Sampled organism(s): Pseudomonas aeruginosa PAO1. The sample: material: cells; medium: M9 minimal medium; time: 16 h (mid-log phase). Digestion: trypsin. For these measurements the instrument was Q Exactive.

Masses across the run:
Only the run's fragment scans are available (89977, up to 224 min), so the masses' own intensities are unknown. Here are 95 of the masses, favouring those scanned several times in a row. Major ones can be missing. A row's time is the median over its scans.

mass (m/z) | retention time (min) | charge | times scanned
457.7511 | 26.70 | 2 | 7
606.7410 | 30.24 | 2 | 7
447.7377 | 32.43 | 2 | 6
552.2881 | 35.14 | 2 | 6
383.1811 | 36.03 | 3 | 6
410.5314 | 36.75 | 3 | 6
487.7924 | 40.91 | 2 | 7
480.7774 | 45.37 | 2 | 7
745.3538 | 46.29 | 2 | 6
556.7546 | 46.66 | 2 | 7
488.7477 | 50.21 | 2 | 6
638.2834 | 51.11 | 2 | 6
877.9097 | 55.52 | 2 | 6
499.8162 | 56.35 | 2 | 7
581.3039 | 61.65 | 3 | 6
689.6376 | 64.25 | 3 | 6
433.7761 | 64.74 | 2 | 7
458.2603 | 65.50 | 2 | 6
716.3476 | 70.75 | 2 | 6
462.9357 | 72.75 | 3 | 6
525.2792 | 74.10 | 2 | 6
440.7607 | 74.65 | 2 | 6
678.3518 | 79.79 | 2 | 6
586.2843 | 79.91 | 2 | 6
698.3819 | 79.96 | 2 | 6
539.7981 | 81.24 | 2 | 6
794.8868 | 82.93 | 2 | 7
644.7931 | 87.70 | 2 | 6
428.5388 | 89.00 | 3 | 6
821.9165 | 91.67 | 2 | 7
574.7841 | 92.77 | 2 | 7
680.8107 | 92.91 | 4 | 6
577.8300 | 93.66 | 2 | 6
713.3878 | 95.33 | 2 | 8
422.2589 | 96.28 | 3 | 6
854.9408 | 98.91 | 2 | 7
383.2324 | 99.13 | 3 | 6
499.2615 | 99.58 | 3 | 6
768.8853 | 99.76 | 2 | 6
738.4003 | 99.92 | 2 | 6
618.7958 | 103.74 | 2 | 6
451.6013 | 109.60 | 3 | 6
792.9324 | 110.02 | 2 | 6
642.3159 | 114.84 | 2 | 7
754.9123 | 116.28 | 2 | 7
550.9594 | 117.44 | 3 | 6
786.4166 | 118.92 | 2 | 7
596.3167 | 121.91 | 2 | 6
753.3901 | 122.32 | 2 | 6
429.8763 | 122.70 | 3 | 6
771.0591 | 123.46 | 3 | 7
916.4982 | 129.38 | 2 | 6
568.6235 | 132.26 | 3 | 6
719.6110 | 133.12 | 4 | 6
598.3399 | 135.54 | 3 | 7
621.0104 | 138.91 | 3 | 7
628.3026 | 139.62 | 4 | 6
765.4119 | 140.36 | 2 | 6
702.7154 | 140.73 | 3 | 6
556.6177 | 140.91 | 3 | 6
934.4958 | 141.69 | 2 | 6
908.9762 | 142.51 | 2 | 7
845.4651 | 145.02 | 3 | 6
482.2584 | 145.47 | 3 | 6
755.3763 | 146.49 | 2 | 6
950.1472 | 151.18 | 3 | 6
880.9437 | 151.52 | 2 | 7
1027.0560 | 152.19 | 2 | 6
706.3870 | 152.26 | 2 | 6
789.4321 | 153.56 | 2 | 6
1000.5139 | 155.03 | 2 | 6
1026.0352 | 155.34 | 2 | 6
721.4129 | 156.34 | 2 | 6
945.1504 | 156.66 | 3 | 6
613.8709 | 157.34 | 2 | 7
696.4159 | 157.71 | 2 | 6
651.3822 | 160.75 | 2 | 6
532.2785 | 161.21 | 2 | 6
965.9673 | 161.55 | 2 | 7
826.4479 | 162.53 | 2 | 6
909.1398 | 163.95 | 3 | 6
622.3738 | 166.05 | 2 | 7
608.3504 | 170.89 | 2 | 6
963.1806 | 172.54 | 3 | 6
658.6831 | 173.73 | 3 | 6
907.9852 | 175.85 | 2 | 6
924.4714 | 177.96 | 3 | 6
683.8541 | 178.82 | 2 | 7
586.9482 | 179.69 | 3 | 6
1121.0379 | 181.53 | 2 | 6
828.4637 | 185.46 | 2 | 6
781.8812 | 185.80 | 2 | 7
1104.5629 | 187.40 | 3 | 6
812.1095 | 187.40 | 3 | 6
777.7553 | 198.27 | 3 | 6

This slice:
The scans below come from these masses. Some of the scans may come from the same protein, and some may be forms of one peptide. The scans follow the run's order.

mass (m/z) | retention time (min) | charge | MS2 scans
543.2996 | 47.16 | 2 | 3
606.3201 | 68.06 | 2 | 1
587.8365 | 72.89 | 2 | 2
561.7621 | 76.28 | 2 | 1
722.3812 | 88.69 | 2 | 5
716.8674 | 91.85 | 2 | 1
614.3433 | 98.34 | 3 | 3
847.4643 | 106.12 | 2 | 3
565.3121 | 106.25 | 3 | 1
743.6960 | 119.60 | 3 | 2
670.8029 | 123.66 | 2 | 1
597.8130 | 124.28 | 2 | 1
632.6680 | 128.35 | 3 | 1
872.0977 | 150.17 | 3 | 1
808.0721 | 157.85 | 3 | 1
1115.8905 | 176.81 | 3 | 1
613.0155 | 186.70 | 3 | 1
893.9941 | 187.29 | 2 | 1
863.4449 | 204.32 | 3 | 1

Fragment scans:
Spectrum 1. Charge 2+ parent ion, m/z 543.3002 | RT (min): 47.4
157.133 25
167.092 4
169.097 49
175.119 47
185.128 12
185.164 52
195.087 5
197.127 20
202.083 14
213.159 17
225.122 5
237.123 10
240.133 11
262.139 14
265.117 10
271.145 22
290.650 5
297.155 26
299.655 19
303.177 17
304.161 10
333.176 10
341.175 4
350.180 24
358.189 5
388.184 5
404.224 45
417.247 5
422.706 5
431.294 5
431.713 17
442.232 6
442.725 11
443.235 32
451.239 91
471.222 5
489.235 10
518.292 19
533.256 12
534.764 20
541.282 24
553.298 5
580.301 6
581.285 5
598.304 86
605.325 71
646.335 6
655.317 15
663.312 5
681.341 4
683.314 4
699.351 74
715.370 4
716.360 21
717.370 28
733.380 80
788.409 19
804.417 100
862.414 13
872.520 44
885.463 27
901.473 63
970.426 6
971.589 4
Fragment annotation: {"a2+": 157.133, "y1+": 175.119, "b2+": 185.128, "int APA": 240.133, "int PAQ": 297.155, "y2+": 304.161, "y6-H2O++": 358.189, "int AQST": 388.184, "y3+": 417.247, "y8-H2O++": 442.232, "y8-NH3++": 442.725, "y8++": 451.239, "y4+": 518.292, "y5+": 605.325, "y6-H2O+": 715.370, "y6-NH3+": 716.360, "y6+": 733.380, "y7+": 804.417, "y8+": 901.473}
Potential peptides:
1) LAPAQSTLER [99%]
From: Alpha-2-macroglobulin homolog (PA4489, Q9HVT2)

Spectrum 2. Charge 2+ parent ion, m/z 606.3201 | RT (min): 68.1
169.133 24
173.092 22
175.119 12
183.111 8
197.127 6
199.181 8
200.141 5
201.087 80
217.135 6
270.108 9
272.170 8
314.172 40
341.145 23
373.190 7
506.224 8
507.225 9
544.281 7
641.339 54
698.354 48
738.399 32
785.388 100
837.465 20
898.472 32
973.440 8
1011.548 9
Fragment annotation: {"a2+": 173.092, "y1+": 175.119, "b2+": 201.087, "b3+": 314.172, "y5+": 544.281, "y6+": 641.339, "y7+": 698.354, "y8+": 785.388, "y9+": 898.472, "y10+": 1011.548}
Potential peptides:
1) AELLSGPPGSQR [99%]
From: Alpha-2-macroglobulin homolog (PA4489, Q9HVT2)

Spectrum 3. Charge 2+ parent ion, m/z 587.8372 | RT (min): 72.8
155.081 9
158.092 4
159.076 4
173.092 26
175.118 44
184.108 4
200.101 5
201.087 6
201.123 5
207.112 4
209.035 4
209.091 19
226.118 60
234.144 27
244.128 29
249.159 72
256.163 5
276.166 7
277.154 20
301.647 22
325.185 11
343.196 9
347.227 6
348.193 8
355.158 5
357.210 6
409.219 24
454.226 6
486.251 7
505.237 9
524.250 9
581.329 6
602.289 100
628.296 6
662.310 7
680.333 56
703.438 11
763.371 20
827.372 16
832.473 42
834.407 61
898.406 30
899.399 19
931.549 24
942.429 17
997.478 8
Fragment annotation: {"b2-H2O+": 226.118, "y2+": 234.144, "b2+": 244.128, "b3-H2O+": 325.185, "b3+": 343.196, "y3+": 347.227, "int KVE": 357.210, "b4-H2O+": 454.226, "y7+": 703.438, "y8+": 832.473, "y9+": 931.549}
Potential peptides:
1) DKVEATALLSK [99%]
From: Alpha-2-macroglobulin homolog (PA4489, Q9HVT2)

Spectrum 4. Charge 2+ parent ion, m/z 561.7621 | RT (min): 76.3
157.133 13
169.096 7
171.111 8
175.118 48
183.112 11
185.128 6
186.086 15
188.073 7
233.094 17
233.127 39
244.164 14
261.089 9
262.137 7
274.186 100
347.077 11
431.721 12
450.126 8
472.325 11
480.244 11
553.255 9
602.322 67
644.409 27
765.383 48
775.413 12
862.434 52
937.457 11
Fragment annotation: {"y1+": 175.118, "a2+": 233.094, "b2+": 261.089, "y2+": 274.186, "y8++": 431.721, "y6+": 602.322, "y7+": 765.383, "y8+": 862.434}
Potential peptides:
1) MEPYGGVDVR [90%]
From: Alpha-2-macroglobulin homolog (PA4489, Q9HVT2)

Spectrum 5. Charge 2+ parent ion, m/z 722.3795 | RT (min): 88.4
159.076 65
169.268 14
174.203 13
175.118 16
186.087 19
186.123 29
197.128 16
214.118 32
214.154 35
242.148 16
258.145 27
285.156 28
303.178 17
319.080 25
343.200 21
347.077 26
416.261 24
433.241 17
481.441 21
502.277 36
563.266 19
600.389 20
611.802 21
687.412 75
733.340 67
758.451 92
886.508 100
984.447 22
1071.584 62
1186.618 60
Fragment annotation: {"b2+": 159.076, "y1+": 175.118, "int GQ": 186.087, "int LQ-CO": 214.154, "int LQ": 242.148, "b3+": 258.145, "y2+": 303.178, "int ASAL": 343.200, "y3+": 416.261, "y5+": 600.389, "y6+": 687.412, "y7+": 758.451, "y8+": 886.508, "y10+": 1071.584, "y11+": 1186.618}
Potential peptides:
1) SAVDGQQASALLQR [99%]
From: Alpha-2-macroglobulin homolog (PA4489, Q9HVT2)

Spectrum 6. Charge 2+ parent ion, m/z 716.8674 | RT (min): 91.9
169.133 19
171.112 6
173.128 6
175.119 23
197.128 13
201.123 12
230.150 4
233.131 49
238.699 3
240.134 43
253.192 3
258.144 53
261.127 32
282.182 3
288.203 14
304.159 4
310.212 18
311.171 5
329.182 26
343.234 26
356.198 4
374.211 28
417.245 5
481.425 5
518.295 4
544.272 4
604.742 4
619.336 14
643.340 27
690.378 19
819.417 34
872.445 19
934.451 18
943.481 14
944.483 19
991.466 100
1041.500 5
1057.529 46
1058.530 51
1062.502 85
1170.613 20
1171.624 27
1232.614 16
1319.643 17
Fragment annotation: {"int GL": 171.112, "a2+": 173.128, "y1+": 175.119, "b2+": 201.123, "a3+": 230.150, "b3-H2O+": 240.134, "b3+": 258.144, "y2+": 304.159, "int SGLA": 329.182, "y3+": 417.245, "y4+": 518.295, "y5+": 619.336, "y6+": 690.378, "y7+": 819.417, "y8+": 934.451, "y9+": 991.466, "y10+": 1062.502, "y12+": 1232.614, "y13+": 1319.643}
Potential peptides:
1) ISGLAGDEATTLER [99%]
From: Alpha-2-macroglobulin homolog (PA4489, Q9HVT2)
Likely also present: M[+15.9949]LINATQPEELR/2 at m/z 715.87, with b2+ 261.127, y2+ 288.203, b3+ 374.211, y5+ 643.340, y7+ 872.445, y8+ 943.481, y9+ 1057.529, y10+ 1170.613

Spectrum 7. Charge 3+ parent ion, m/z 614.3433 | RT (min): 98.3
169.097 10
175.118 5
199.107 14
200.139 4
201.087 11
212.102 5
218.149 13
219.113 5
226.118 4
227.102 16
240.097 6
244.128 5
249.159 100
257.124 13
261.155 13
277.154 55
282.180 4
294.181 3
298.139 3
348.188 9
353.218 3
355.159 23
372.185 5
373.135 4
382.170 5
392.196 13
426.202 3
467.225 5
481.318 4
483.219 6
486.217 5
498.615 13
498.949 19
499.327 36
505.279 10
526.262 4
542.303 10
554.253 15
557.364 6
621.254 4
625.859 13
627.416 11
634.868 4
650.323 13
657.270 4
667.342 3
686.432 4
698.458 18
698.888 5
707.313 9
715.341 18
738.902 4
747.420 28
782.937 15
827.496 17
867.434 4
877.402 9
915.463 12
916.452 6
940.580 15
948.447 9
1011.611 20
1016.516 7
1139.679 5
Fragment annotation: {"int AP": 169.097, "int PE-CO": 199.107, "y2-H2O+": 200.139, "int EA": 201.087, "y2+": 218.149, "int PE": 227.102, "a2+": 249.159, "int QQ": 257.124, "b2+": 277.154, "int PAL": 282.180, "int APE": 298.139, "b3+": 348.188, "int PALA": 353.218, "int PEQ": 355.159, "int PEQQ": 483.219, "y14+++": 498.615, "y14+++ isotope": 498.949, "y5+": 499.327, "int PEQQA": 554.253, "y12-NH3++": 625.859, "y6+": 627.416, "int PEQQAL": 667.342, "y7+": 698.458, "y13++": 698.888, "y14-NH3++": 738.902, "y14++": 747.420, "y15++": 782.937, "y8+": 827.496, "y9+": 940.580, "y10+": 1011.611, "y11+": 1139.679}
Potential peptides:
1) LYAPEQQALEAKPALAK [99%]
From: Alpha-2-macroglobulin homolog (PA4489, Q9HVT2)

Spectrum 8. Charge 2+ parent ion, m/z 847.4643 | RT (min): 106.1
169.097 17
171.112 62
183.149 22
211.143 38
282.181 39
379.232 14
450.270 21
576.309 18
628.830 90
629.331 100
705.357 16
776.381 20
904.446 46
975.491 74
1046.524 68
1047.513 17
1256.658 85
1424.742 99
Fragment annotation: {"int PA": 169.097, "b2+": 171.112, "int PL-CO": 183.149, "int PL": 211.143, "int APL": 282.181, "int PAPL": 379.232, "int PAPLA": 450.270, "y5+": 576.309, "y12++": 628.830, "y12++ isotope": 629.331, "y6+": 705.357, "y7+": 776.381, "y8+": 904.446, "y9+": 975.491, "y10+": 1046.524, "y12+": 1256.658, "y14+": 1424.742}
Potential peptides:
1) VAVPAPLAAQAETATQR [99%]
From: Alpha-2-macroglobulin homolog (PA4489, Q9HVT2)

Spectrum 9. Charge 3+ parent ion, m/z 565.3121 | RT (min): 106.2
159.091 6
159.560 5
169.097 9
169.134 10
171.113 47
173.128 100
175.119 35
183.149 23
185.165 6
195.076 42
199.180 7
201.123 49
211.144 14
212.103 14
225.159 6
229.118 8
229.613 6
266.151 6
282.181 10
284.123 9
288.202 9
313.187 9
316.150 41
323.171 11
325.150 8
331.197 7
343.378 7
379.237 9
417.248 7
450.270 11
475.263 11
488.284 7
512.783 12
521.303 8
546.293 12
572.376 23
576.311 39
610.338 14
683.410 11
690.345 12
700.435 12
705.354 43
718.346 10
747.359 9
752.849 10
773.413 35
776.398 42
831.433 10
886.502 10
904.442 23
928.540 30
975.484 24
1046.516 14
The same neutral mass as scan 8, at another charge and at about the same time. Shared peaks include that scan's b2+, y5+, y6+, y7+, y8+, y9+ and y10+.
Fragment annotation: {"b2+": 171.113, "y1+": 175.119, "int PAP": 266.151, "int APL": 282.181, "int PAPL": 379.237, "int PAPLA": 450.270, "y4+": 475.263, "y5+": 576.311, "y6+": 705.354, "y7+": 776.398, "y8+": 904.442, "y9+": 975.484, "y10+": 1046.516}
Potential peptides:
1) VAVPAPLAAQAETATQR [99%]
From: Alpha-2-macroglobulin homolog (PA4489, Q9HVT2)
Likely also present: YEVHGMDIGSDAIER/3 at m/z 564.59, with y3+ 417.248, y4+ 488.284, y6+ 690.345, y7+ 747.359

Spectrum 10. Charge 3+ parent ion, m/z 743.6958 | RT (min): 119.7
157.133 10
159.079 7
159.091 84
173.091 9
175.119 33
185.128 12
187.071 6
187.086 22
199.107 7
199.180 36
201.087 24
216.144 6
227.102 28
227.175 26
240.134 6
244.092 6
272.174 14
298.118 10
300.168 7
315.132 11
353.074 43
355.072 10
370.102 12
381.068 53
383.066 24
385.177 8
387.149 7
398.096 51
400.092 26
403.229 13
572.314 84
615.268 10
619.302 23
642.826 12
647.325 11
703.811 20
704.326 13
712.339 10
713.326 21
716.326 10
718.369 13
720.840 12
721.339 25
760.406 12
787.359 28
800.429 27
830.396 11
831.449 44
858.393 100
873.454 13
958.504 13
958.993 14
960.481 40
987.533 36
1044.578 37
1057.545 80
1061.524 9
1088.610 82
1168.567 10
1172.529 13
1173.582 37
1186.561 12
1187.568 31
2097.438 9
Fragment annotation: {"W immonium": 159.091, "b7-H2O++": 385.177, "y4+": 403.229, "b5+": 615.268, "y6+": 619.302, "b6+": 716.326, "y7+": 718.369, "b7+": 787.359, "a8+": 830.396, "y8+": 831.449, "b8+": 858.393, "y9+": 960.481, "y10+": 1057.545, "y11-NH3+": 1168.567, "b10+": 1172.529}
Potential peptides:
1) REDVDTAAWQPELVTDAQGK [99%]
From: Alpha-2-macroglobulin homolog (PA4489, Q9HVT2)

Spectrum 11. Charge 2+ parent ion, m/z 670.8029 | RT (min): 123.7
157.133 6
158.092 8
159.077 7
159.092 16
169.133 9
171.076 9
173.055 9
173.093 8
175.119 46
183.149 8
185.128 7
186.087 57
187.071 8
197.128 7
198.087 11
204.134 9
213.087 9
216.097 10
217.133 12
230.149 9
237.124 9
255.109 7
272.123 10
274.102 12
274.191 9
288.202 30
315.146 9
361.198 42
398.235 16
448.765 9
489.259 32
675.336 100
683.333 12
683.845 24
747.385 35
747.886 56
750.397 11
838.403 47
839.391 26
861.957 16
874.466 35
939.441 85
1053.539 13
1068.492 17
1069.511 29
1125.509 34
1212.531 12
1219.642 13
Fragment annotation: {"y1-NH3+": 158.092, "int AS": 159.077, "W immonium": 159.092, "y1+": 175.119, "int GE": 187.071, "b3-H2O+": 198.087, "b3+": 216.097, "b4-H2O+": 255.109, "int SGE": 274.102, "int WQ": 315.146, "y2+": 361.198, "y3+": 489.259, "y4+": 675.336, "y5+": 838.403, "y6+": 939.441, "y7+": 1068.492, "y8+": 1125.509, "y9+": 1212.531}
Potential peptides:
1) GASGETYWQWR [99%]
From: Alpha-2-macroglobulin homolog (PA4489, Q9HVT2)

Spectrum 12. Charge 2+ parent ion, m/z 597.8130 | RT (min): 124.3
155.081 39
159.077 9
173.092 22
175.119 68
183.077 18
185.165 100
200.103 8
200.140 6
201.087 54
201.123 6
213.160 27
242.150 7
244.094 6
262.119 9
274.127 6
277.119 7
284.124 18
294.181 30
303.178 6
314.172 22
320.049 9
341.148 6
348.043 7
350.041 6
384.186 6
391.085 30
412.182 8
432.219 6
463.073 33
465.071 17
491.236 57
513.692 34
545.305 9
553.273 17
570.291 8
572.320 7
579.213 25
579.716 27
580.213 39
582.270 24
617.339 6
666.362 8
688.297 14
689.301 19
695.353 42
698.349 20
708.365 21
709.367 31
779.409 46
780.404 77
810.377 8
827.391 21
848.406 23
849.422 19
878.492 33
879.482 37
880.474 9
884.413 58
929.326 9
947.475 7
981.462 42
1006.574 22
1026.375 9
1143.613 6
Fragment annotation: {"a2+": 185.165, "b2+": 213.160, "int GEG": 244.094, "int PGE": 284.124, "y2+": 294.181, "int PGEGA": 412.182, "y9++": 491.236, "y4+": 570.291, "y6+": 698.349, "y7+": 827.391, "y8+": 884.413, "y9+": 981.462}
Potential peptides:
1) LVPGEGAFEFK picked at isotope +1 [99%]
From: Alpha-2-macroglobulin homolog (PA4489, Q9HVT2)

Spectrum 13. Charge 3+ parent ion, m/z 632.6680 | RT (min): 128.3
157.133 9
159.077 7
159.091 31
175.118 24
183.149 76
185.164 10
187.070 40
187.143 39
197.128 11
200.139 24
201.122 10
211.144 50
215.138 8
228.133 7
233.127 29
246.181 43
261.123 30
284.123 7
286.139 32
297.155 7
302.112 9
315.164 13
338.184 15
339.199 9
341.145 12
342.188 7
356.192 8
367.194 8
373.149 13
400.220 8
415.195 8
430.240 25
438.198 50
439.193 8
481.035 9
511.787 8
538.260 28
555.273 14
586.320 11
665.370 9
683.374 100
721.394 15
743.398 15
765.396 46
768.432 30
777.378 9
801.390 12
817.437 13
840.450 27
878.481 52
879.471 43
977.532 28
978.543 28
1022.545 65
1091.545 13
Fragment annotation: {"W immonium": 159.091, "a2+": 233.127, "y2+": 246.181, "b2+": 261.123, "int DAK": 315.164, "int PQD": 341.145, "y6++": 342.188, "b3-H2O+": 356.192, "int WDA": 373.149, "int LWD": 415.195, "int PPQD": 438.198, "y9++": 511.787, "y5+": 586.320, "y6-H2O+": 665.370, "y6+": 683.374, "y9+": 1022.545}
Potential peptides:
1) YPLWDAKPIEPPQDVK [90%]
From: Alpha-2-macroglobulin homolog (PA4489, Q9HVT2)

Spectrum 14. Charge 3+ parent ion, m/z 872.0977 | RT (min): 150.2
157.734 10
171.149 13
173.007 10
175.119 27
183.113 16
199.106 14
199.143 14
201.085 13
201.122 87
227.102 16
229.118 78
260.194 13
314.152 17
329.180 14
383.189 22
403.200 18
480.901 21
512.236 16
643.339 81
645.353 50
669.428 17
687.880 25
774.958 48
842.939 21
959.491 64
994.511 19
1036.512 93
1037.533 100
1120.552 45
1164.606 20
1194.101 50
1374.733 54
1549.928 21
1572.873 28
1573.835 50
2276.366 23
Fragment annotation: {"y1+": 175.119, "int PT": 199.106, "a2+": 201.122, "int Q[+0.9840]P": 227.102, "b2+": 229.118, "y11++": 687.880, "y14-NH3++": 842.939, "y16++": 959.491, "y8+": 1036.512, "y9+": 1164.606, "y11+": 1374.733, "y13+": 1572.873}
Potential peptides:
1) VEFSYASEQ[+0.9840]PTPLKPSSYQWIR [80%]
2) VEFSYASEQPTPLKPSSYQWIR picked at isotope +1 [10%]
From: Alpha-2-macroglobulin homolog (PA4489, Q9HVT2)

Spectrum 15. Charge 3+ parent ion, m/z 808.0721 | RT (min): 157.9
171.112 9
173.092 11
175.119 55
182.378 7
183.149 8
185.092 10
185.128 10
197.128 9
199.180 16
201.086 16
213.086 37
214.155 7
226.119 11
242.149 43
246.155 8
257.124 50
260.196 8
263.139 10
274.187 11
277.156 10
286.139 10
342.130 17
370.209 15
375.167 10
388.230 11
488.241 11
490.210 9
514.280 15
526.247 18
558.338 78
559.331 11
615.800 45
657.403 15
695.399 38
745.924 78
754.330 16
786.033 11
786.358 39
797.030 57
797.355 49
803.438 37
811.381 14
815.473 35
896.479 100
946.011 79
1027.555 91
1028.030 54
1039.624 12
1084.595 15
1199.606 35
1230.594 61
Fragment annotation: {"a2+": 173.092, "y1+": 175.119, "b2+": 201.086, "int GLA": 242.149, "y2+": 246.155, "int DGL": 286.139, "y4+": 388.230, "y11++": 514.280, "int PLEAD": 526.247, "y6+": 558.338, "y7+": 657.403, "y9+": 815.473, "y11+": 1027.555, "y13+": 1199.606}
Potential peptides:
1) AEPLEADDGLVLGDPDSAVGLAAAR [90%]
From: Alpha-2-macroglobulin homolog (PA4489, Q9HVT2)

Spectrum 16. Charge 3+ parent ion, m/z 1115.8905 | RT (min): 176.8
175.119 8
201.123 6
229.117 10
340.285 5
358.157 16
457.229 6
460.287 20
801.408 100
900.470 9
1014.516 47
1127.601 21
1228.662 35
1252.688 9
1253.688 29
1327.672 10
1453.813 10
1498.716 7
Fragment annotation: {"y1+": 175.119, "a2+": 201.123, "b2+": 229.117, "b3+": 358.157, "b4+": 457.229, "y4+": 460.287, "y7+": 801.408, "y8+": 900.470, "y9+": 1014.516, "y10+": 1127.601, "y11+": 1228.662, "b14+": 1498.716}
Potential peptides:
1) VEEVGDKPLSSDELYLDEVTLNVPEDTALR [90%]
From: Alpha-2-macroglobulin homolog (PA4489, Q9HVT2)

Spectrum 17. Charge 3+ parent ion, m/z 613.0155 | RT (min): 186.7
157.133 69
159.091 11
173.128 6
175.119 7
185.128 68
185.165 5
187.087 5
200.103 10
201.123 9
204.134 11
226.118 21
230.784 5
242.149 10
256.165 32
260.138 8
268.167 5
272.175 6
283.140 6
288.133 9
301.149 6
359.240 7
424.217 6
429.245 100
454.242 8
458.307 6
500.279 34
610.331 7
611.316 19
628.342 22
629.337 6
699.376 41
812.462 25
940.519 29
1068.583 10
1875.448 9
Fragment annotation: {"a2+": 157.133, "W immonium": 159.091, "b2+": 185.128, "int AQ": 200.103, "y2+": 204.134, "int PQ": 226.118, "int LQ": 242.149, "b3+": 256.165, "int TW-CO": 260.138, "int PQG": 283.140, "int TW": 288.133, "y4+": 429.245, "y5+": 500.279, "y6-NH3+": 611.316, "y6+": 628.342, "y7+": 699.376, "y8+": 812.462, "y10+": 940.519, "y11+": 1068.583}
Potential peptides:
1) ALALTWLQGALAQAPQGK [99%]
From: Alpha-2-macroglobulin homolog (PA4489, Q9HVT2)

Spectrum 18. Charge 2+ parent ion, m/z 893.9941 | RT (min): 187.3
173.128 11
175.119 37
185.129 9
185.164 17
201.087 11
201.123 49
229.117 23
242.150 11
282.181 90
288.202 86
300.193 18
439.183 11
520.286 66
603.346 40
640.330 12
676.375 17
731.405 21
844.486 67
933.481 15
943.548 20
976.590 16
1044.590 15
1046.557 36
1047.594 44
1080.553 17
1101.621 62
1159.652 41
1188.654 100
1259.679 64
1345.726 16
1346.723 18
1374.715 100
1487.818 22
Fragment annotation: {"a2+": 173.128, "y1+": 175.119, "b2+": 201.123, "int ID": 229.117, "int LQ": 242.150, "b3-H2O+": 282.181, "y2+": 288.202, "b3+": 300.193, "y5+": 603.346, "y6+": 731.405, "y7+": 844.486, "y8+": 943.548, "y9+": 1044.590, "y10+": 1101.621, "y11+": 1188.654, "y12+": 1259.679, "y13+": 1374.715, "y14+": 1487.818}
Potential peptides:
1) LSVIDASGTVLQSLDLR [90%]
From: Alpha-2-macroglobulin homolog (PA4489, Q9HVT2)

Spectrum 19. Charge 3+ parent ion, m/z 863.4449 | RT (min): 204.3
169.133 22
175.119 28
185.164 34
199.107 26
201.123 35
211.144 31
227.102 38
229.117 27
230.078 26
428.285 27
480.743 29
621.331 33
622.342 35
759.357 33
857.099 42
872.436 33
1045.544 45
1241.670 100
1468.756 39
Fragment annotation: {"y1+": 175.119, "int PE-CO": 199.107, "int LS": 201.123, "int PE": 227.102, "int VE": 229.117, "y11++": 621.331, "b8+": 759.357, "precursor-H2O+++": 857.099, "b9+": 872.436, "y9+": 1045.544, "y11+": 1241.670}
Potential peptides:
1) TGEEASALITFPEPVEDALLSLER picked at isotope +1 [60%]
From: Alpha-2-macroglobulin homolog (PA4489, Q9HVT2), if the peptide is right

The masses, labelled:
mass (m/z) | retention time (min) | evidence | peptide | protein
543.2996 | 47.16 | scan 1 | LAPAQSTLER | PA4489
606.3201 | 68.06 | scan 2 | AELLSGPPGSQR | PA4489
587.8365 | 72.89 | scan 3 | DKVEATALLSK | PA4489
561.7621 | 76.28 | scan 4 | MEPYGGVDVR | PA4489
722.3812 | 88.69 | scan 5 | SAVDGQQASALLQR | PA4489
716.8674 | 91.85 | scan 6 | ISGLAGDEATTLER | PA4489
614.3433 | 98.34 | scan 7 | LYAPEQQALEAKPALAK | PA4489
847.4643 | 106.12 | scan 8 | VAVPAPLAAQAETATQR | PA4489
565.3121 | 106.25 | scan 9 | VAVPAPLAAQAETATQR | PA4489
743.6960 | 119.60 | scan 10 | REDVDTAAWQPELVTDAQGK | PA4489
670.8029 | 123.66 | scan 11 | GASGETYWQWR | PA4489
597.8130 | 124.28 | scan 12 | LVPGEGAFEFK picked at isotope +1 | PA4489
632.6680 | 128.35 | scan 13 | YPLWDAKPIEPPQDVK | PA4489
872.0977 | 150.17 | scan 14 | VEFSYASEQ[+0.9840]PTPLKPSSYQWIR (uncertain) | PA4489
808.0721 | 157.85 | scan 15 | AEPLEADDGLVLGDPDSAVGLAAAR | PA4489
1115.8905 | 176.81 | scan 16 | VEEVGDKPLSSDELYLDEVTLNVPEDTALR | PA4489
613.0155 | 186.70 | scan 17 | ALALTWLQGALAQAPQGK | PA4489
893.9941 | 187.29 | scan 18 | LSVIDASGTVLQSLDLR | PA4489
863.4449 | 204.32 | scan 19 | TGEEASALITFPEPVEDALLSLER picked at isotope +1 (uncertain) | PA4489, if the peptide is right

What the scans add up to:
- Scans 1, 2, 3, 4, 5, 6, 7, 8, 9, 10, 11, 12, 13, 14, 15, 16, 17 and 18: 17 peptides of Alpha-2-macroglobulin homolog (PA4489, Q9HVT2). These scans cover residues 73-82, 183-198, 373-389, 568-589, 681-691, 852-871, 943-954, 1197-1221, 1233-1249, 1266-1307, 1320-1330, 1375-1415, 1438-1451 and 1496-1512 of its 1516 residues. Scan 19 may belong here too.